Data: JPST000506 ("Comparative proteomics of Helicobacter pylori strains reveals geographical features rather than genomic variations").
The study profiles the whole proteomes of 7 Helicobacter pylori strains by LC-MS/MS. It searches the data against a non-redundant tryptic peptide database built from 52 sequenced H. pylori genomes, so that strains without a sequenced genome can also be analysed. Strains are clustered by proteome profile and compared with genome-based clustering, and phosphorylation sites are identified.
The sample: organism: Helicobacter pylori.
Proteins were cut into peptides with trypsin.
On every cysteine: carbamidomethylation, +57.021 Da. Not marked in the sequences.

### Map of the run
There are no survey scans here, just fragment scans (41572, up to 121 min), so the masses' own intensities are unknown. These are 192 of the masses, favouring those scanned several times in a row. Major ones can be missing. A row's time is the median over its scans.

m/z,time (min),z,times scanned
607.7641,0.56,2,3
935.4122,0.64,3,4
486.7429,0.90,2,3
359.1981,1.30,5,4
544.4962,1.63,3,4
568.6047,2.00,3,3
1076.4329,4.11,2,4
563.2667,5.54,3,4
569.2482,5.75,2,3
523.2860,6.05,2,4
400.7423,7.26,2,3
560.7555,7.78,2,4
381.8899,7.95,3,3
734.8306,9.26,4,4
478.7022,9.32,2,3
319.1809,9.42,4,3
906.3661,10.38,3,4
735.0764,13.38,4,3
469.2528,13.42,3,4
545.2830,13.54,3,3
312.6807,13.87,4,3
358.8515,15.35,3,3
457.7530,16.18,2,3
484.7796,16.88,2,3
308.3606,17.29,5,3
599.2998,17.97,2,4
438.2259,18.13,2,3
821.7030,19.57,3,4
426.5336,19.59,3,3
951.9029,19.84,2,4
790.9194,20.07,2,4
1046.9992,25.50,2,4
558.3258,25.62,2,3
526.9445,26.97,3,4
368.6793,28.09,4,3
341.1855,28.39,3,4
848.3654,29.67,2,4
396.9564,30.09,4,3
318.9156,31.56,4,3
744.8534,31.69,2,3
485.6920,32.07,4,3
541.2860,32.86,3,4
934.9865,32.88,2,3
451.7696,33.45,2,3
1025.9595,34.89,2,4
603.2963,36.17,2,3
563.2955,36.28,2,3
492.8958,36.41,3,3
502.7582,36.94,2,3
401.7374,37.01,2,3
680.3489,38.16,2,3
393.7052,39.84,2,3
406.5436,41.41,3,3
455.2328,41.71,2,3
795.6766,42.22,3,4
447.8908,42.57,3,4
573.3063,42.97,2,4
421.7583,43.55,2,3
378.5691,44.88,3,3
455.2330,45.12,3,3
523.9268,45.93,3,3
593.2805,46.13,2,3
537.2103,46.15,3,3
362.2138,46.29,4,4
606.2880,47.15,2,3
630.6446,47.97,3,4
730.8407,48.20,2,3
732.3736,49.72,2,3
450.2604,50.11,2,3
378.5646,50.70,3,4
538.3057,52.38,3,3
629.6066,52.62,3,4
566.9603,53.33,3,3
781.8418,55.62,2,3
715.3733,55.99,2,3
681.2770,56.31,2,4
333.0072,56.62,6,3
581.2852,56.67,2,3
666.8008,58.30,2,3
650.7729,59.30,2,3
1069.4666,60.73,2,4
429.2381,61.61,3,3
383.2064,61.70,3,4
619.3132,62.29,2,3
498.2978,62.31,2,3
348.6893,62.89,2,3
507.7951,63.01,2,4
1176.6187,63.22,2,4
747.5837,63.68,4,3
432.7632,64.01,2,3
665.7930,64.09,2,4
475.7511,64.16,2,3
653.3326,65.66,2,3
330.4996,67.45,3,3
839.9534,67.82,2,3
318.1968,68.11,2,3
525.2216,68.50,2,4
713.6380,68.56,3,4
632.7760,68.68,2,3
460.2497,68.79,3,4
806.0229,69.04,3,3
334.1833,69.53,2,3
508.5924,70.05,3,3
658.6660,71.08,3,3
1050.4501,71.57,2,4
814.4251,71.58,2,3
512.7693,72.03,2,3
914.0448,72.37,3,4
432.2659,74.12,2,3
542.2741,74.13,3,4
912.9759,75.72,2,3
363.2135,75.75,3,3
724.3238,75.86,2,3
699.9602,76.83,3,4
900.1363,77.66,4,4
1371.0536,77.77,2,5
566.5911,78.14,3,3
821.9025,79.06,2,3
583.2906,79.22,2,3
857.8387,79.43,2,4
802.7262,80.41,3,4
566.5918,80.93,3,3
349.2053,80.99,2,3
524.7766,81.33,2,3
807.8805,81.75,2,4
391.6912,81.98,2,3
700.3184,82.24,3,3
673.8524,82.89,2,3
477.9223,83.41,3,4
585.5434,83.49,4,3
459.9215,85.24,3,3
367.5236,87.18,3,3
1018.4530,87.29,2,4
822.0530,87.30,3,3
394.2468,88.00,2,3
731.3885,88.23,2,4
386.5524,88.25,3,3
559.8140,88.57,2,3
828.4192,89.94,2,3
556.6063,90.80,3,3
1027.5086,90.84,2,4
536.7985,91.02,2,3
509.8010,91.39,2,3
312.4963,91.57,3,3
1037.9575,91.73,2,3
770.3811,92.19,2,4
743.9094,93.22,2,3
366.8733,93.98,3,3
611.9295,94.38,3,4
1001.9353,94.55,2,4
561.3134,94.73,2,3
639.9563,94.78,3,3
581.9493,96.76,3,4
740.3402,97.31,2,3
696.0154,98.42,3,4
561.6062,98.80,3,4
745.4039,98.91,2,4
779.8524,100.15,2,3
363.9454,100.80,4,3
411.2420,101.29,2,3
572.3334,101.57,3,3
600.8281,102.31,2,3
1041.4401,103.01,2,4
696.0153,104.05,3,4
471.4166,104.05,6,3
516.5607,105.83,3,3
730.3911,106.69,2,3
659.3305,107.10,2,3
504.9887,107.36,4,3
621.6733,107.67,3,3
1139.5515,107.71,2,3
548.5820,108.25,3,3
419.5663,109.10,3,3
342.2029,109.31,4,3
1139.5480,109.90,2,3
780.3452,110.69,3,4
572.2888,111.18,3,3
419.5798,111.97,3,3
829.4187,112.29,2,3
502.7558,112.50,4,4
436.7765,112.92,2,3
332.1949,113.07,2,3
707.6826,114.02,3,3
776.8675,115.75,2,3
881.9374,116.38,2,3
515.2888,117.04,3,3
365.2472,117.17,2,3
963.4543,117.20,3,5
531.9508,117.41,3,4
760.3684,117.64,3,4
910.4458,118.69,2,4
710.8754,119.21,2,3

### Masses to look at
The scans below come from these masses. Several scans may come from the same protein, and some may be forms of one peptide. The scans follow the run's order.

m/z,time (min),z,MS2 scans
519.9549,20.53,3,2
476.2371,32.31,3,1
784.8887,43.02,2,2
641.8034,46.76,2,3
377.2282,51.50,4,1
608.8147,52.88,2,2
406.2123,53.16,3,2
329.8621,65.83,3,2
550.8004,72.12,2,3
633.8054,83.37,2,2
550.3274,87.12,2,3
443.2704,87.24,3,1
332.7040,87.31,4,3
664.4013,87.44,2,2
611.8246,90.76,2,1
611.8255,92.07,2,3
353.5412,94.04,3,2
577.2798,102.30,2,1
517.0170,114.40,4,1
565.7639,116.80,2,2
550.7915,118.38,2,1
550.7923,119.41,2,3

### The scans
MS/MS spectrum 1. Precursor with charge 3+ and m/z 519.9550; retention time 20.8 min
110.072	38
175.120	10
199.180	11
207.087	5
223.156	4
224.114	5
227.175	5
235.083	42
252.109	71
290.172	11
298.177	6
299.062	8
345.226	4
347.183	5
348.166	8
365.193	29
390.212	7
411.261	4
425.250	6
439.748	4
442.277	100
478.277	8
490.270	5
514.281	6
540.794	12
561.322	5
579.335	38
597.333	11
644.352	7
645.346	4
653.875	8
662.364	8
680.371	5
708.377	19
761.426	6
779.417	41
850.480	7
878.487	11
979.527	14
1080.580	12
Possible peptides:
1. NHIITTVAEHPAVR: 99%
Protein: Cysteine desulfurase IscS (iscS, Q9ZML2)
Interpreted peaks:
110.072	38	imm(H)
175.120	10	y1
199.180	11	int II-CO
207.087	5	none
223.156	4	none
224.114	5	a2
227.175	5	int II
235.083	42	b2-NH3
252.109	71	b2
290.172	11	b5++
298.177	6	none
299.062	8	none
345.226	4	y3
347.183	5	b3-H2O
348.166	8	b3-NH3
365.193	29	b3
390.212	7	y7++
411.261	4	none
425.250	6	y4-NH3
439.748	4	y8++
442.277	100	y4
478.277	8	b4
490.270	5	b9++
514.281	6	prec-NH3+++
540.794	12	y10++
561.322	5	b5-H2O
579.335	38	b5
597.333	11	y11++
644.352	7	none
645.346	4	none
653.875	8	y12++
662.364	8	b6-H2O
680.371	5	b6
708.377	19	y6
761.426	6	b7-H2O
779.417	41	y7
850.480	7	b8
878.487	11	y8
979.527	14	b9
1080.580	12	y10

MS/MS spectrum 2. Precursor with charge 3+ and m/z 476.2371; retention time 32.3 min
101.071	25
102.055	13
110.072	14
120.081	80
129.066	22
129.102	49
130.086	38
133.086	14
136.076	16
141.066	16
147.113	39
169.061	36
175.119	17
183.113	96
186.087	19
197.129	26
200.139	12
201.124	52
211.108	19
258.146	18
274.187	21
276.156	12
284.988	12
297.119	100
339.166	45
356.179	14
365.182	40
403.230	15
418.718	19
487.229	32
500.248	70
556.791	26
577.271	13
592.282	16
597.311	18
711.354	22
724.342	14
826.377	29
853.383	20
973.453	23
Possible peptides:
1. EGQIYRQEFEK: 99%
Protein: DNA gyrase subunit B (gyrB, P55992)
Interpreted peaks:
101.071	25	imm(Q)
102.055	13	a1
110.072	14	none
120.081	80	imm(F)
129.066	22	none
129.102	49	y1-H2O
130.086	38	y1-NH3
133.086	14	none
136.076	16	imm(Y)
141.066	16	none
147.113	39	y1
169.061	36	b2-H2O
175.119	17	none
183.113	96	none
186.087	19	int GQ
197.129	26	none
200.139	12	none
201.124	52	none
211.108	19	none
258.146	18	y2-H2O
274.187	21	none
276.156	12	y2
284.988	12	none
297.119	100	b3-H2O
339.166	45	none
356.179	14	none
365.182	40	none
403.230	15	none
418.718	19	y6++
487.229	32	none
500.248	70	y7++
556.791	26	y8++
577.271	13	int YRQE
592.282	16	none
597.311	18	none
711.354	22	none
724.342	14	none
826.377	29	none
853.383	20	none
973.453	23	none
Probably co-isolated: EVQVFDNGHEVR, charge 3, m/z 476.90; its peaks: y1 175.119, y2 274.187, y3 403.230, y5 597.311, y6 711.354, y7 826.377, y8 973.453

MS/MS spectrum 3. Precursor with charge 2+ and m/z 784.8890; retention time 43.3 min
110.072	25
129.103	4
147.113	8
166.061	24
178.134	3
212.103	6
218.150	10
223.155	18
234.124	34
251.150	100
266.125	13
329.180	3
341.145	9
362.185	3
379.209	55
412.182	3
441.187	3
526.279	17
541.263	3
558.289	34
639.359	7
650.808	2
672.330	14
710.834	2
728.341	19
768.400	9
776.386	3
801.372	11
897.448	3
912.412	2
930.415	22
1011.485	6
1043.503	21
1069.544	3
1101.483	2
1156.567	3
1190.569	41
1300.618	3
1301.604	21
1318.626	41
Possible peptides:
1. IHQFLEENPNEAK: 99%
Protein: DNA gyrase subunit B (gyrB, P55992)
Interpreted peaks:
110.072	25	imm(H)
129.103	4	y1-H2O
147.113	8	y1
166.061	24	none
178.134	3	none
212.103	6	int NP
218.150	10	y2
223.155	18	a2
234.124	34	none
251.150	100	b2
266.125	13	int HQ
329.180	3	y3-H2O
341.145	9	int ENP
362.185	3	b3-NH3
379.209	55	b3
412.182	3	int PNEA
441.187	3	none
526.279	17	b4
541.263	3	y5-NH3
558.289	34	y5
639.359	7	b5
650.808	2	y11-H2O++
672.330	14	y6
710.834	2	none
728.341	19	y12++
768.400	9	b6
776.386	3	prec-NH3++
801.372	11	y7
897.448	3	b7
912.412	2	y8-H2O
930.415	22	y8
1011.485	6	b8
1043.503	21	y9
1069.544	3	none
1101.483	2	none
1156.567	3	none
1190.569	41	y10
1300.618	3	y11-H2O
1301.604	21	y11-NH3
1318.626	41	y11

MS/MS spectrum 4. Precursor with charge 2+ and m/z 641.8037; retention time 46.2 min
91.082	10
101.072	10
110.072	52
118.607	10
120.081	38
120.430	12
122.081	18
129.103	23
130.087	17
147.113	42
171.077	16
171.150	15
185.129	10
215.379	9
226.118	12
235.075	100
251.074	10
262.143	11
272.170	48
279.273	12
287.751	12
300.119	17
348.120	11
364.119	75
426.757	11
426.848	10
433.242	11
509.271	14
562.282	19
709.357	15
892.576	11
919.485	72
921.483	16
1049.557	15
Possible peptides:
1. M(+15.99)SEPLFEGQTK: 99%
Protein: DNA gyrase subunit B (gyrB, P55992)
Interpreted peaks:
91.082	10	none
101.072	10	imm(Q)
110.072	52	none
118.607	10	none
120.081	38	imm(F)
120.430	12	none
122.081	18	none
129.103	23	y1-H2O
130.087	17	y1-NH3
147.113	42	y1
171.077	16	b2-CH4SO
171.150	15	none
185.129	10	none
215.379	9	none
226.118	12	none
235.075	100	b2
251.074	10	none
262.143	11	none
272.170	48	none
279.273	12	none
287.751	12	none
300.119	17	b3-CH4SO
348.120	11	none
364.119	75	b3
426.757	11	none
426.848	10	none
433.242	11	y4
509.271	14	none
562.282	19	y5
709.357	15	y6
892.576	11	none
919.485	72	y8
921.483	16	none
1049.557	15	none

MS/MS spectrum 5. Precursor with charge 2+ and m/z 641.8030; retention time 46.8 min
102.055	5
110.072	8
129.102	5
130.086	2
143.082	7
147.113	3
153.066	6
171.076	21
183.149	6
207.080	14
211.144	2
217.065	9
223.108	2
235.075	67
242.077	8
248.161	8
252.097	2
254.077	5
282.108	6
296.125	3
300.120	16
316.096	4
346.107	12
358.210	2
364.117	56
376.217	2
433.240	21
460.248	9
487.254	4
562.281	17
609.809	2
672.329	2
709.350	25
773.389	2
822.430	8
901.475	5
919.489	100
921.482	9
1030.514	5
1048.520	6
Same precursor as scan 4. Shared peaks include scan 4's b2, b3, y1, y4, y5, y6 and y8.
Possible peptides:
1. M(+15.99)SEPLFEGQTK: 99%
Protein: DNA gyrase subunit B (gyrB, P55992)
Interpreted peaks:
102.055	5	imm(E)
110.072	8	none
129.102	5	y1-H2O
130.086	2	y1-NH3
143.082	7	none
147.113	3	y1
153.066	6	none
171.076	21	b2-CH4SO
183.149	6	int PL-CO
207.080	14	a2
211.144	2	int PL
217.065	9	b2-H2O
223.108	2	none
235.075	67	b2
242.077	8	none
248.161	8	y2
252.097	2	none
254.077	5	none
282.108	6	none
296.125	3	none
300.120	16	b3-CH4SO
316.096	4	none
346.107	12	b3-H2O
358.210	2	y3-H2O
364.117	56	b3
376.217	2	y3
433.240	21	y4
460.248	9	y8++
487.254	4	int EPLF
562.281	17	y5
609.809	2	none
672.329	2	none
709.350	25	y6
773.389	2	none
822.430	8	y7
901.475	5	y8-H2O
919.489	100	y8
921.482	9	none
1030.514	5	y9-H2O
1048.520	6	y9

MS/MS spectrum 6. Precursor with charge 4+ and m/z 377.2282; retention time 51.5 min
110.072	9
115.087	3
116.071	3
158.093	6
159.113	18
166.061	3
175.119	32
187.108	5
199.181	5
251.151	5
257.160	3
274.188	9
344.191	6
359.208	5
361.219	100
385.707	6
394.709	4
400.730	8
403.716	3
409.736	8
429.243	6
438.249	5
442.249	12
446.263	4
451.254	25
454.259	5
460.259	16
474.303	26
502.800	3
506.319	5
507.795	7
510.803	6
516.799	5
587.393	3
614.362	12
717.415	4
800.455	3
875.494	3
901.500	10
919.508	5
Possible peptides:
1. IHRVPNTTLISVR: 99%
Protein: a variant or close relative of Cysteine desulfurase IscS (iscS, Q9ZML2)
Interpreted peaks:
110.072	9	imm(H)
115.087	3	none
116.071	3	none
158.093	6	y1-NH3
159.113	18	int SV-CO
166.061	3	none
175.119	32	y1
187.108	5	int SV
199.181	5	none
251.151	5	b2
257.160	3	y2-NH3
274.188	9	y2
344.191	6	y3-NH3
359.208	5	b6++
361.219	100	y3
385.707	6	none
394.709	4	none
400.730	8	b7-H2O++
403.716	3	none
409.736	8	b7++
429.243	6	none
438.249	5	none
442.249	12	none
446.263	4	none
451.254	25	b8-H2O++
454.259	5	none
460.259	16	b8++
474.303	26	y4
502.800	3	none
506.319	5	b4
507.795	7	b9-H2O++
510.803	6	none
516.799	5	b9++
587.393	3	y5
614.362	12	none
717.415	4	b6
800.455	3	b7-H2O
875.494	3	none
901.500	10	b8-H2O
919.508	5	b8

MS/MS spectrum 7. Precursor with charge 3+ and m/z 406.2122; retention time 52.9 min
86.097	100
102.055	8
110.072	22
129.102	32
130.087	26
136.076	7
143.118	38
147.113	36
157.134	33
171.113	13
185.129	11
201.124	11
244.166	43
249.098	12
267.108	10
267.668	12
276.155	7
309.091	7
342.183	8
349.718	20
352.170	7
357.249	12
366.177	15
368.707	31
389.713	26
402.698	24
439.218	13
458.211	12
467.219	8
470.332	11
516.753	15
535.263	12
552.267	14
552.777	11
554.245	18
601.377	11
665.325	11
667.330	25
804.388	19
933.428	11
Possible peptides:
1. LAVEHLDYEK: 99%
Protein: Cysteine desulfurase IscS (iscS, Q9ZML2)
Interpreted peaks:
86.097	100	imm(L/I)
102.055	8	imm(E)
110.072	22	imm(H)
129.102	32	y1-H2O
130.087	26	y1-NH3
136.076	7	imm(Y)
143.118	38	int AV-CO
147.113	36	y1
157.134	33	a2
171.113	13	int AV
185.129	11	b2
201.124	11	none
244.166	43	none
249.098	12	int EH-H2O
267.108	10	int EH
267.668	12	none
276.155	7	y2
309.091	7	none
342.183	8	none
349.718	20	none
352.170	7	none
357.249	12	none
366.177	15	int VEH
368.707	31	none
389.713	26	b7++
402.698	24	y6++
439.218	13	y3
458.211	12	y7-H2O++
467.219	8	y7++
470.332	11	none
516.753	15	y8++
535.263	12	none
552.267	14	y9++
552.777	11	none
554.245	18	y4
601.377	11	none
665.325	11	none
667.330	25	y5
804.388	19	y6
933.428	11	y7

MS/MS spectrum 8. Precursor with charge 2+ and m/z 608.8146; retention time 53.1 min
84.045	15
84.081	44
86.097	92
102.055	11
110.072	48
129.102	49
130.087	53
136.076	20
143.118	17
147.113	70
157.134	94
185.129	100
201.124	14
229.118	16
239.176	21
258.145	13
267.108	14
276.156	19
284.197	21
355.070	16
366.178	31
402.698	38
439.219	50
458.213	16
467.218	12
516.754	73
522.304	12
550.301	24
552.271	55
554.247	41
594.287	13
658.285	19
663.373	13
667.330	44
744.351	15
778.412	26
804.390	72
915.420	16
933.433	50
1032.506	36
The same neutral mass as scan 7, at another charge and at about the same time. Shared peaks include scan 7's y4, y5, y6, y6++, y7, y7++, y8++ and y9++.
Possible peptides:
1. LAVEHLDYEK: 99%
Protein: Cysteine desulfurase IscS (iscS, Q9ZML2)
Interpreted peaks:
84.045	15	imm(E-H2O)
84.081	44	imm(K-NH3)
86.097	92	imm(L/I)
102.055	11	imm(E)
110.072	48	imm(H)
129.102	49	y1-H2O
130.087	53	y1-NH3
136.076	20	imm(Y)
143.118	17	none
147.113	70	y1
157.134	94	a2
185.129	100	b2
201.124	14	int VE-CO
229.118	16	int VE
239.176	21	none
258.145	13	y2-H2O
267.108	14	int EH
276.156	19	y2
284.197	21	b3
355.070	16	none
366.178	31	int VEH
402.698	38	y6++
439.219	50	y3
458.213	16	y7-H2O++
467.218	12	y7++
516.754	73	y8++
522.304	12	a5
550.301	24	b5
552.271	55	y9++
554.247	41	y4
594.287	13	none
658.285	19	none
663.373	13	none
667.330	44	y5
744.351	15	none
778.412	26	b7
804.390	72	y6
915.420	16	y7-H2O
933.433	50	y7
1032.506	36	y8

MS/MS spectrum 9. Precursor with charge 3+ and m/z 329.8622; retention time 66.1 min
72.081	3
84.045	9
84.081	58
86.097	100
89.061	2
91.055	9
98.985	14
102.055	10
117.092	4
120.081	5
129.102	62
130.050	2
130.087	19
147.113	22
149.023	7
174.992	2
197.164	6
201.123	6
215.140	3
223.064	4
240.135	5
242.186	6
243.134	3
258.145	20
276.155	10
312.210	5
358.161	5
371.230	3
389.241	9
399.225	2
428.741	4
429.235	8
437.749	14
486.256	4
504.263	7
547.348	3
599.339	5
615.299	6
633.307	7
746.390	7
Possible peptides:
1. LKIEDLEK: 99%
Protein: DNA gyrase subunit B (gyrB, P55992)
Interpreted peaks:
72.081	3	none
84.045	9	imm(E-H2O)
84.081	58	imm(K-NH3)
86.097	100	imm(L/I)
89.061	2	none
91.055	9	none
98.985	14	none
102.055	10	imm(E)
117.092	4	none
120.081	5	none
129.102	62	y1-H2O
130.050	2	none
130.087	19	y1-NH3
147.113	22	y1
149.023	7	none
174.992	2	none
197.164	6	none
201.123	6	none
215.140	3	int IE-CO
223.064	4	none
240.135	5	none
242.186	6	b2
243.134	3	int IE
258.145	20	y2-H2O
276.155	10	y2
312.210	5	none
358.161	5	int IED
371.230	3	y3-H2O
389.241	9	y3
399.225	2	none
428.741	4	y7-H2O++
429.235	8	y7-NH3++
437.749	14	y7++
486.256	4	y4-H2O
504.263	7	y4
547.348	3	none
599.339	5	b5
615.299	6	y5-H2O
633.307	7	y5
746.390	7	y6

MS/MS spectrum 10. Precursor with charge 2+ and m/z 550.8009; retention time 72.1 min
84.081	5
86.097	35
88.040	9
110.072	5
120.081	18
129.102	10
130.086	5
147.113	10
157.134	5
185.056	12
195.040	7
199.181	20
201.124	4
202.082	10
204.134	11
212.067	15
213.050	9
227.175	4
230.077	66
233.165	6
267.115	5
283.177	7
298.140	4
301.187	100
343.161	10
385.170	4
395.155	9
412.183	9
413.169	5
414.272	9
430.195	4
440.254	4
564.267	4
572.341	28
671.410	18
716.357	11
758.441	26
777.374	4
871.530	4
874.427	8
Possible peptides:
1. DNLSVGTLPGK: 99%
Protein: DNA gyrase subunit B (gyrB, P55992)
Interpreted peaks:
84.081	5	imm(K-NH3)
86.097	35	imm(L/I)
88.040	9	a1
110.072	5	none
120.081	18	none
129.102	10	y1-H2O
130.086	5	y1-NH3
147.113	10	y1
157.134	5	none
185.056	12	none
195.040	7	none
199.181	20	none
201.124	4	int LS
202.082	10	a2
204.134	11	y2
212.067	15	b2-H2O
213.050	9	b2-NH3
227.175	4	none
230.077	66	b2
233.165	6	none
267.115	5	none
283.177	7	y3-H2O
298.140	4	none
301.187	100	y3
343.161	10	b3
385.170	4	none
395.155	9	none
412.183	9	b4-H2O
413.169	5	b4-NH3
414.272	9	y4
430.195	4	b4
440.254	4	none
564.267	4	none
572.341	28	y6
671.410	18	y7
716.357	11	none
758.441	26	y8
777.374	4	none
871.530	4	y9
874.427	8	none

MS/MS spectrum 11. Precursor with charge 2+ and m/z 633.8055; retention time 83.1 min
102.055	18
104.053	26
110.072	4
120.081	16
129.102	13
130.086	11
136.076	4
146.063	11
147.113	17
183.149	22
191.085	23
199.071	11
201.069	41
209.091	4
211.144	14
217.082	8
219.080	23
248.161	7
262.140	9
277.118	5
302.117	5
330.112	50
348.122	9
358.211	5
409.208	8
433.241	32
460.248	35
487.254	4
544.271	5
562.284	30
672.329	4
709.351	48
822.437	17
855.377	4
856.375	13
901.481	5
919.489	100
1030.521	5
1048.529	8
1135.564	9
Compared with scan 5, this peptide measures about 15.99 Da lighter. Recurring here: scan 5's y2, y4, y5, y6, y7, y8, y8++ and y9. Shifted by that mass: scan 5's b2 to 219.080, b3 to 348.122.
Possible peptides:
1. MSEPLFEGQTK: 99%
Protein: DNA gyrase subunit B (gyrB, P55992)
Interpreted peaks:
102.055	18	imm(E)
104.053	26	imm(M)
110.072	4	none
120.081	16	imm(F)
129.102	13	y1-H2O
130.086	11	y1-NH3
136.076	4	none
146.063	11	none
147.113	17	y1
183.149	22	int PL-CO
191.085	23	a2
199.071	11	int SE-H2O
201.069	41	b2-H2O
209.091	4	none
211.144	14	int PL
217.082	8	int SE
219.080	23	b2
248.161	7	y2
262.140	9	none
277.118	5	int FE
302.117	5	none
330.112	50	b3-H2O
348.122	9	b3
358.211	5	y3-H2O
409.208	8	none
433.241	32	y4
460.248	35	y8++
487.254	4	int EPLF
544.271	5	y5-H2O
562.284	30	y5
672.329	4	none
709.351	48	y6
822.437	17	y7
855.377	4	none
856.375	13	none
901.481	5	y8-H2O
919.489	100	y8
1030.521	5	y9-H2O
1048.529	8	y9
1135.564	9	y10

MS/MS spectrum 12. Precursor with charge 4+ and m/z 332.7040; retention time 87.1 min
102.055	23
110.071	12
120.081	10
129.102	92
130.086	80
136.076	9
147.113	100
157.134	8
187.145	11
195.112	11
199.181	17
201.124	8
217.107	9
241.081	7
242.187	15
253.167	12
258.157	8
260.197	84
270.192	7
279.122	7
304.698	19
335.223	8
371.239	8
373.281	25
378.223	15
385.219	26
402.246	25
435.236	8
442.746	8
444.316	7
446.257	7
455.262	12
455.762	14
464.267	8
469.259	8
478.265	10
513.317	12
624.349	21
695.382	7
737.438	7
Possible peptides:
1. LRDKLEEALLK: 99%
Protein: Cysteine desulfurase IscS (iscS, Q9ZML2)
Interpreted peaks:
102.055	23	imm(E)
110.071	12	none
120.081	10	none
129.102	92	y1-H2O
130.086	80	y1-NH3
136.076	9	none
147.113	100	y1
157.134	8	none
187.145	11	y3++
195.112	11	none
199.181	17	none
201.124	8	none
217.107	9	none
241.081	7	none
242.187	15	y2-H2O
253.167	12	b2-NH3
258.157	8	none
260.197	84	y2
270.192	7	b2
279.122	7	none
304.698	19	b5-H2O++
335.223	8	none
371.239	8	none
373.281	25	y3
378.223	15	b6++
385.219	26	b3
402.246	25	none
435.236	8	none
442.746	8	b7++
444.316	7	y4
446.257	7	none
455.262	12	none
455.762	14	none
464.267	8	none
469.259	8	b8-H2O++
478.265	10	b8++
513.317	12	b4
624.349	21	none
695.382	7	none
737.438	7	b6-H2O

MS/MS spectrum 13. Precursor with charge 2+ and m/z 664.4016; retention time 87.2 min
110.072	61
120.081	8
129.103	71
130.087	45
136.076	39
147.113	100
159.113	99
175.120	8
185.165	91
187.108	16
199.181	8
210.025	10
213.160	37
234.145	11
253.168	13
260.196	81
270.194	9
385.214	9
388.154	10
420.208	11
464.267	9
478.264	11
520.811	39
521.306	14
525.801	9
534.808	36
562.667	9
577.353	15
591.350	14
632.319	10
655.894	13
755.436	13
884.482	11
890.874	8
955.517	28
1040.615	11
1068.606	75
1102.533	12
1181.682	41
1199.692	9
The same neutral mass as scan 12, in a different charge state and at about the same time. Recurring here: scan 12's b2, b3, b8++, y1 and y2.
Possible peptides:
1. LRDKLEEALLK: 99%
Protein: Cysteine desulfurase IscS (iscS, Q9ZML2)
Interpreted peaks:
110.072	61	none
120.081	8	none
129.103	71	y1-H2O
130.087	45	y1-NH3
136.076	39	none
147.113	100	y1
159.113	99	none
175.120	8	none
185.165	91	none
187.108	16	none
199.181	8	none
210.025	10	none
213.160	37	none
234.145	11	none
253.168	13	b2-NH3
260.196	81	y2
270.194	9	b2
385.214	9	b3
388.154	10	none
420.208	11	none
464.267	9	none
478.264	11	b8++
520.811	39	y9-H2O++
521.306	14	none
525.801	9	b9-H2O++
534.808	36	b9++
562.667	9	none
577.353	15	none
591.350	14	b10++
632.319	10	none
655.894	13	prec-NH3++
755.436	13	b6
884.482	11	b7
890.874	8	none
955.517	28	b8
1040.615	11	y9-H2O
1068.606	75	b9
1102.533	12	none
1181.682	41	b10
1199.692	9	none

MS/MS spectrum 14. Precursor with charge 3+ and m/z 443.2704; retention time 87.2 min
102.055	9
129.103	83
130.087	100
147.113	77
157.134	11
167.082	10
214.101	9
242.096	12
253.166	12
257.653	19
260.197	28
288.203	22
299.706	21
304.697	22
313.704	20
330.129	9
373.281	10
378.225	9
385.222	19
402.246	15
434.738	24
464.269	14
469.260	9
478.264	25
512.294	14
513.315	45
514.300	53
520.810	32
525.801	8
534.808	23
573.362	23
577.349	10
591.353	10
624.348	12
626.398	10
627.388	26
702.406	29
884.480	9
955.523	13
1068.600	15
The same neutral mass as scan 13, in a different charge state and at about the same time. The peaks in common include scan 13's b7, b8, b8++, b9, b9++, b10++, y1 and y2.
Possible peptides:
1. LRDKLEEALLK: 99%
Protein: Cysteine desulfurase IscS (iscS, Q9ZML2)
Interpreted peaks:
102.055	9	imm(E)
129.103	83	y1-H2O
130.087	100	y1-NH3
147.113	77	y1
157.134	11	none
167.082	10	none
214.101	9	none
242.096	12	none
253.166	12	b2-NH3
257.653	19	none
260.197	28	y2
288.203	22	none
299.706	21	none
304.697	22	b5-H2O++
313.704	20	b5++
330.129	9	int EEA
373.281	10	y3
378.225	9	b6++
385.222	19	b3
402.246	15	none
434.738	24	none
464.269	14	none
469.260	9	b8-H2O++
478.264	25	b8++
512.294	14	none
513.315	45	b4
514.300	53	none
520.810	32	y9-H2O++
525.801	8	b9-H2O++
534.808	23	b9++
573.362	23	y5
577.349	10	none
591.353	10	b10++
624.348	12	none
626.398	10	b5
627.388	26	none
702.406	29	y6
884.480	9	b7
955.523	13	b8
1068.600	15	b9

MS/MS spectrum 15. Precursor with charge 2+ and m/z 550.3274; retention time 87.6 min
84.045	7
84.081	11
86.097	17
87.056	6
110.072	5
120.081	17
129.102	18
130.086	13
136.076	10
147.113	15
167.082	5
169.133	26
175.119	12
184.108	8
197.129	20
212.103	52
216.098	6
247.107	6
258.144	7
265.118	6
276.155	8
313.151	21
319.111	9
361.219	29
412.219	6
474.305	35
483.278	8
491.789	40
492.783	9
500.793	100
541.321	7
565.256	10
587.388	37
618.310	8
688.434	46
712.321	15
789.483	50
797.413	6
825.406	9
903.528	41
Against scan 6, the neutral mass is about 406.24 Da lighter. Shared peaks include that scan's y1, y3, y4 and y5.
Possible peptides:
1. VPNTTLISVR: 99%
Protein: Cysteine desulfurase IscS (iscS, Q9ZML2)
Interpreted peaks:
84.045	7	none
84.081	11	none
86.097	17	imm(L/I)
87.056	6	imm(N)
110.072	5	none
120.081	17	none
129.102	18	none
130.086	13	none
136.076	10	none
147.113	15	none
167.082	5	none
169.133	26	a2
175.119	12	y1
184.108	8	int PN-CO
197.129	20	b2
212.103	52	int PN
216.098	6	int NT
247.107	6	none
258.144	7	none
265.118	6	none
276.155	8	none
313.151	21	int PNT
319.111	9	none
361.219	29	y3
412.219	6	b4
474.305	35	y4
483.278	8	none
491.789	40	y9-H2O++
492.783	9	none
500.793	100	y9++
541.321	7	prec-H2O++
565.256	10	none
587.388	37	y5
618.310	8	none
688.434	46	y6
712.321	15	none
789.483	50	y7
797.413	6	none
825.406	9	none
903.528	41	y8

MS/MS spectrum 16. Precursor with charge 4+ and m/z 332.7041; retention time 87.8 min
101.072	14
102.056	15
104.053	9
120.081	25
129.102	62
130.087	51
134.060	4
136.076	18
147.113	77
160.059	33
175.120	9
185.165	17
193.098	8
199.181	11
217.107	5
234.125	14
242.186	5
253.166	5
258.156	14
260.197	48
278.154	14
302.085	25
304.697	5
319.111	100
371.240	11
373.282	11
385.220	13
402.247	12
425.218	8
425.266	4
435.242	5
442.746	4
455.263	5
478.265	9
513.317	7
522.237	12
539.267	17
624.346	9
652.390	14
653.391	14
The same precursor as scan 12. The peaks in common include scan 12's b3, b4, b7++, b8++, y1, y2 and y3.
Possible peptides:
1. LRDKLEEALLK: 99%
Protein: Cysteine desulfurase IscS (iscS, Q9ZML2)
Interpreted peaks:
101.072	14	none
102.056	15	imm(E)
104.053	9	none
120.081	25	none
129.102	62	y1-H2O
130.087	51	y1-NH3
134.060	4	none
136.076	18	none
147.113	77	y1
160.059	33	none
175.120	9	none
185.165	17	none
193.098	8	none
199.181	11	none
217.107	5	none
234.125	14	none
242.186	5	y2-H2O
253.166	5	b2-NH3
258.156	14	none
260.197	48	y2
278.154	14	none
302.085	25	none
304.697	5	b5-H2O++
319.111	100	none
371.240	11	none
373.282	11	y3
385.220	13	b3
402.247	12	none
425.218	8	none
425.266	4	none
435.242	5	none
442.746	4	b7++
455.263	5	none
478.265	9	b8++
513.317	7	b4
522.237	12	none
539.267	17	none
624.346	9	none
652.390	14	none
653.391	14	none

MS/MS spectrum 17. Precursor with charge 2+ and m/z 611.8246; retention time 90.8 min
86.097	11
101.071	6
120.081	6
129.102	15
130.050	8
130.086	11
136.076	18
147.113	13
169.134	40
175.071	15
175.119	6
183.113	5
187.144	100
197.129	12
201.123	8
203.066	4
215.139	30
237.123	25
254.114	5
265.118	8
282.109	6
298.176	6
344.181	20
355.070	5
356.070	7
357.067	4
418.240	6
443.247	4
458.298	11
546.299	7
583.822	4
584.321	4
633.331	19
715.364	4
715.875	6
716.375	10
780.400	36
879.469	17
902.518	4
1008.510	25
Possible peptides:
1. TIEVFSQAATR: 99%
Protein: a variant or close relative of Cysteine desulfurase IscS (iscS, Q9ZML2)
Interpreted peaks:
86.097	11	imm(L/I)
101.071	6	imm(Q)
120.081	6	imm(F)
129.102	15	none
130.050	8	none
130.086	11	none
136.076	18	none
147.113	13	none
169.134	40	none
175.071	15	none
175.119	6	y1
183.113	5	none
187.144	100	a2
197.129	12	b2-H2O
201.123	8	none
203.066	4	none
215.139	30	b2
237.123	25	none
254.114	5	none
265.118	8	none
282.109	6	none
298.176	6	none
344.181	20	b3
355.070	5	none
356.070	7	none
357.067	4	none
418.240	6	y4
443.247	4	b4
458.298	11	none
546.299	7	y5
583.822	4	none
584.321	4	none
633.331	19	y6
715.364	4	none
715.875	6	none
716.375	10	none
780.400	36	y7
879.469	17	y8
902.518	4	none
1008.510	25	y9

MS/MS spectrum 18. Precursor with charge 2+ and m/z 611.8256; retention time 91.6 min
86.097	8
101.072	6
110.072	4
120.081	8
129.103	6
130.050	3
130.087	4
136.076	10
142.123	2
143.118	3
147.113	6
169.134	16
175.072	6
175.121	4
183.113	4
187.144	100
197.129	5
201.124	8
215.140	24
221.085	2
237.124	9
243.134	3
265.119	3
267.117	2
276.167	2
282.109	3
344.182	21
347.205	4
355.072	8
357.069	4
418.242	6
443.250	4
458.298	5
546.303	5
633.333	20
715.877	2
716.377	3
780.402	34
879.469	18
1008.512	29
The same precursor as scan 17. The peaks in common include scan 17's b4, y1, y4, y5, y6, y7, y8 and y9.
Possible peptides:
1. TIEVFSQAATR: 99%
Protein: a variant or close relative of Cysteine desulfurase IscS (iscS, Q9ZML2)
Interpreted peaks:
86.097	8	imm(L/I)
101.072	6	imm(Q)
110.072	4	none
120.081	8	imm(F)
129.103	6	none
130.050	3	none
130.087	4	none
136.076	10	none
142.123	2	none
143.118	3	none
147.113	6	none
169.134	16	none
175.072	6	none
175.121	4	y1
183.113	4	none
187.144	100	a2
197.129	5	b2-H2O
201.124	8	none
215.140	24	b2
221.085	2	none
237.124	9	none
243.134	3	int IE
265.119	3	none
267.117	2	none
276.167	2	y2
282.109	3	none
344.182	21	b3
347.205	4	y3
355.072	8	none
357.069	4	none
418.242	6	y4
443.250	4	b4
458.298	5	none
546.303	5	y5
633.333	20	y6
715.877	2	none
716.377	3	none
780.402	34	y7
879.469	18	y8
1008.512	29	y9

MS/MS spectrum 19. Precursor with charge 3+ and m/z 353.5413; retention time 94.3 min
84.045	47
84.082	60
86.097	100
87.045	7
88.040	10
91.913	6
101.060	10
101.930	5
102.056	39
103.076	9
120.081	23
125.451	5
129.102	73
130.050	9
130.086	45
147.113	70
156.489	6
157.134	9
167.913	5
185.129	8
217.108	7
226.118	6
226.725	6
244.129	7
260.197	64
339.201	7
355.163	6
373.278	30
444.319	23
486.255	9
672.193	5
Relative to scan 12, this peptide measures about 269.18 Da lighter. The peaks in common include that scan's y1, y2, y3 and y4. Moved by the same mass: scan 12's b4 to 244.129 (b2 here).
Possible peptides:
1. DKLEEALLK: 99%
Protein: Cysteine desulfurase IscS (iscS, Q9ZML2)
Interpreted peaks:
84.045	47	imm(E-H2O)
84.082	60	imm(K-NH3)
86.097	100	imm(L/I)
87.045	7	none
88.040	10	a1
91.913	6	none
101.060	10	none
101.930	5	none
102.056	39	imm(E)
103.076	9	none
120.081	23	none
125.451	5	none
129.102	73	y1-H2O
130.050	9	none
130.086	45	y1-NH3
147.113	70	y1
156.489	6	none
157.134	9	int AL-CO
167.913	5	none
185.129	8	int AL
217.108	7	none
226.118	6	b2-H2O
226.725	6	none
244.129	7	b2
260.197	64	y2
339.201	7	b3-H2O
355.163	6	none
373.278	30	y3
444.319	23	y4
486.255	9	b4
672.193	5	none

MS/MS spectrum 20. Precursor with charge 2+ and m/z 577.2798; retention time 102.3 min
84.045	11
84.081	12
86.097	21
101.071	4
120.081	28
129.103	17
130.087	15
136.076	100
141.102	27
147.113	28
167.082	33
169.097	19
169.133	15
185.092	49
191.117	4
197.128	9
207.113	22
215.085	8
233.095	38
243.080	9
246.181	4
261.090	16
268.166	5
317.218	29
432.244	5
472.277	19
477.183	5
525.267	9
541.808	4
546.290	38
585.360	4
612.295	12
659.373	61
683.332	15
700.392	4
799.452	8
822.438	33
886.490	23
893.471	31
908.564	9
Possible peptides:
1. EMAYLNDGLK: 99%
Protein: DNA gyrase subunit B (gyrB, P55992)
Interpreted peaks:
84.045	11	imm(E-H2O)
84.081	12	imm(K-NH3)
86.097	21	imm(L/I)
101.071	4	none
120.081	28	none
129.103	17	y1-H2O
130.087	15	y1-NH3
136.076	100	imm(Y)
141.102	27	none
147.113	28	y1
167.082	33	none
169.097	19	none
169.133	15	none
185.092	49	none
191.117	4	none
197.128	9	none
207.113	22	none
215.085	8	none
233.095	38	a2
243.080	9	b2-H2O
246.181	4	none
261.090	16	b2
268.166	5	none
317.218	29	y3
432.244	5	y4
472.277	19	none
477.183	5	b4-H2O
525.267	9	none
541.808	4	none
546.290	38	y5
585.360	4	none
612.295	12	none
659.373	61	y6
683.332	15	none
700.392	4	none
799.452	8	none
822.438	33	y7
886.490	23	none
893.471	31	y8
908.564	9	none
Probably co-isolated: APVSVDLPVEK, charge 2, m/z 577.33; its peaks: b2 169.097, b3 268.166, y4 472.277, y5 585.360, y6 700.392, y7 799.452, y8 886.490

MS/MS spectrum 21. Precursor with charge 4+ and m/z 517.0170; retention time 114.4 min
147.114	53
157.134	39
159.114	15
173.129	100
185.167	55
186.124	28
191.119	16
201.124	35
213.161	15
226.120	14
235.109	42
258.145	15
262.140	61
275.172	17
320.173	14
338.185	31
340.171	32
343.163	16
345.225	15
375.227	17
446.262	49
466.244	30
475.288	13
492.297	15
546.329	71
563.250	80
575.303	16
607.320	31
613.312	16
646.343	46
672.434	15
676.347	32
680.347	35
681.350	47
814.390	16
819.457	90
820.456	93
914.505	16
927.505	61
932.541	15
Possible peptides:
1. SLHQFGTETHPAIAEALDK: 90%
Protein: Cysteine desulfurase IscS (iscS, Q9ZML2)
Interpreted peaks:
147.114	53	y1
157.134	39	none
159.114	15	none
173.129	100	a2
185.167	55	none
186.124	28	none
191.119	16	none
201.124	35	b2
213.161	15	none
226.120	14	none
235.109	42	none
258.145	15	none
262.140	61	y2
275.172	17	none
320.173	14	b3-H2O
338.185	31	b3
340.171	32	none
343.163	16	none
345.225	15	none
375.227	17	y3
446.262	49	y4
466.244	30	b4
475.288	13	none
492.297	15	none
546.329	71	none
563.250	80	none
575.303	16	y5
607.320	31	none
613.312	16	b5
646.343	46	y6
672.434	15	none
676.347	32	none
680.347	35	none
681.350	47	none
814.390	16	none
819.457	90	none
820.456	93	none
914.505	16	none
927.505	61	y9
932.541	15	none

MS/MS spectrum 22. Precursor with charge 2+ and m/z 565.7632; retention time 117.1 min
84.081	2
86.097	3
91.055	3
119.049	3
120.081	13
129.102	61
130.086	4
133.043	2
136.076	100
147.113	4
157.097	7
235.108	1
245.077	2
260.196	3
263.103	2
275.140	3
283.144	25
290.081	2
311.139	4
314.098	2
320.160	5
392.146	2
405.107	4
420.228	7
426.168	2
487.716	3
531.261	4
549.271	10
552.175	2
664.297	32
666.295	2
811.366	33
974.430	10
Possible peptides:
1. GVYFDECLK: 99%
Protein: Cysteine desulfurase IscS (iscS, Q9ZML2)
Interpreted peaks:
84.081	2	imm(K-NH3)
86.097	3	imm(L/I)
91.055	3	none
119.049	3	none
120.081	13	imm(F)
129.102	61	a2
130.086	4	y1-NH3
133.043	2	imm(C(cam))
136.076	100	imm(Y)
147.113	4	y1
157.097	7	b2
235.108	1	int FD-CO
245.077	2	int DE
260.196	3	y2
263.103	2	int FD
275.140	3	y4++
283.144	25	int YF-CO
290.081	2	int EC
311.139	4	int YF
314.098	2	none
320.160	5	b3
392.146	2	int FDE
405.107	4	int DEC
420.228	7	y3
426.168	2	int YFD
487.716	3	y7++
531.261	4	y4-H2O
549.271	10	y4
552.175	2	int FDEC
664.297	32	y5
666.295	2	none
811.366	33	y6
974.430	10	y7

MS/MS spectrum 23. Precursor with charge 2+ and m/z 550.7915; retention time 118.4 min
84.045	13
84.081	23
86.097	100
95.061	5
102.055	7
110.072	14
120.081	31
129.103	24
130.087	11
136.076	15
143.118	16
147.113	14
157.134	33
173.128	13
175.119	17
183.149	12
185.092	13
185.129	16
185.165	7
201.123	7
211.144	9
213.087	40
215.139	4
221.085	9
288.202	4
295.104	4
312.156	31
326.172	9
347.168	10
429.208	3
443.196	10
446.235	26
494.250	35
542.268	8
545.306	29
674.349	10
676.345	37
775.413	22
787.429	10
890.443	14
Possible peptides:
1. IPDVMVVGDR: 99%
Protein: Cysteine desulfurase IscS (iscS, Q9ZML2)
Interpreted peaks:
84.045	13	none
84.081	23	none
86.097	100	imm(L/I)
95.061	5	none
102.055	7	none
110.072	14	none
120.081	31	none
129.103	24	none
130.087	11	none
136.076	15	none
143.118	16	none
147.113	14	none
157.134	33	none
173.128	13	none
175.119	17	y1
183.149	12	a2
185.092	13	int PD-CO
185.129	16	none
185.165	7	none
201.123	7	none
211.144	9	b2
213.087	40	int PD
215.139	4	none
221.085	9	none
288.202	4	none
295.104	4	none
312.156	31	int PDV
326.172	9	b3
347.168	10	y3
429.208	3	y4-NH3
443.196	10	int PDVM
446.235	26	y4
494.250	35	y9++
542.268	8	int PDVMV
545.306	29	y5
674.349	10	none
676.345	37	y6
775.413	22	y7
787.429	10	none
890.443	14	y8

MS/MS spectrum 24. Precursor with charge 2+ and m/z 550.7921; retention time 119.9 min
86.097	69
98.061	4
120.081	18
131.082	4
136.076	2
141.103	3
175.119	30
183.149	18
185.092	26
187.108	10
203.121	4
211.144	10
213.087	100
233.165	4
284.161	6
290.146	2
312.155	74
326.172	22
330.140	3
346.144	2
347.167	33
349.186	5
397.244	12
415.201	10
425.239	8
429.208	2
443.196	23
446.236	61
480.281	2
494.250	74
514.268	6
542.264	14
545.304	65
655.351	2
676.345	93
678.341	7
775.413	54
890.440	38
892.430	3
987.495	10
The same precursor as scan 23, but 2 min later. Recurring here: scan 23's y1, y3, y4, y5, y6, y7, y8 and y9++.
Possible peptides:
1. IPDVMVVGDR: 99%
Protein: Cysteine desulfurase IscS (iscS, Q9ZML2)
Interpreted peaks:
86.097	69	imm(L/I)
98.061	4	none
120.081	18	none
131.082	4	none
136.076	2	none
141.103	3	none
175.119	30	y1
183.149	18	a2
185.092	26	int PD-CO
187.108	10	none
203.121	4	none
211.144	10	b2
213.087	100	int PD
233.165	4	none
284.161	6	none
290.146	2	y2
312.155	74	int PDV
326.172	22	b3
330.140	3	y3-NH3
346.144	2	int DVM
347.167	33	y3
349.186	5	none
397.244	12	a4
415.201	10	none
425.239	8	b4
429.208	2	y4-NH3
443.196	23	int PDVM
446.236	61	y4
480.281	2	none
494.250	74	y9++
514.268	6	none
542.264	14	int PDVMV
545.304	65	y5
655.351	2	b6
676.345	93	y6
678.341	7	none
775.413	54	y7
890.440	38	y8
892.430	3	none
987.495	10	y9

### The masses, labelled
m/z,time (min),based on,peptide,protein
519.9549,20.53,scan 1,NHIITTVAEHPAVR,iscS
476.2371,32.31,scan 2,EGQIYRQEFEK,gyrB
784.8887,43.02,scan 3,IHQFLEENPNEAK,gyrB
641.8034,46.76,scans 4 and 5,M(+15.99)SEPLFEGQTK,gyrB
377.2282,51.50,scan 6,IHRVPNTTLISVR,a variant or close relative of iscS
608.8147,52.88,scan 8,LAVEHLDYEK,iscS
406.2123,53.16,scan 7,LAVEHLDYEK,iscS
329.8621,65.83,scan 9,LKIEDLEK,gyrB
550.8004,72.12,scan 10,DNLSVGTLPGK,gyrB
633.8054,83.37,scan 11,MSEPLFEGQTK,gyrB
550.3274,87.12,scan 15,VPNTTLISVR,iscS
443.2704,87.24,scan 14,LRDKLEEALLK,iscS
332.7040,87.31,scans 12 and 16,LRDKLEEALLK,iscS
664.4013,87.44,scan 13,LRDKLEEALLK,iscS
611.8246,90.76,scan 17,TIEVFSQAATR,a variant or close relative of iscS
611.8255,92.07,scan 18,TIEVFSQAATR,a variant or close relative of iscS
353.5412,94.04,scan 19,DKLEEALLK,iscS
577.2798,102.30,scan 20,EMAYLNDGLK,gyrB
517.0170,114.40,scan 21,SLHQFGTETHPAIAEALDK,iscS
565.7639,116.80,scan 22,GVYFDECLK,iscS
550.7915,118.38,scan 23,IPDVMVVGDR,iscS
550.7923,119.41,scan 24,IPDVMVVGDR,iscS

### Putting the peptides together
- Scans 1, 6, 7, 8, 12, 13, 14, 15, 16, 17, 18, 19, 21, 22, 23 and 24: 10 peptides of Cysteine desulfurase IscS (iscS, Q9ZML2) or of its close relatives.
- Scans 2, 3, 4, 5, 9, 10, 11 and 20: 6 peptides of DNA gyrase subunit B (gyrB, P55992). These scans cover residues 135-145, 193-202, 325-335, 355-367, 394-404 and 734-741 of its 773 residues.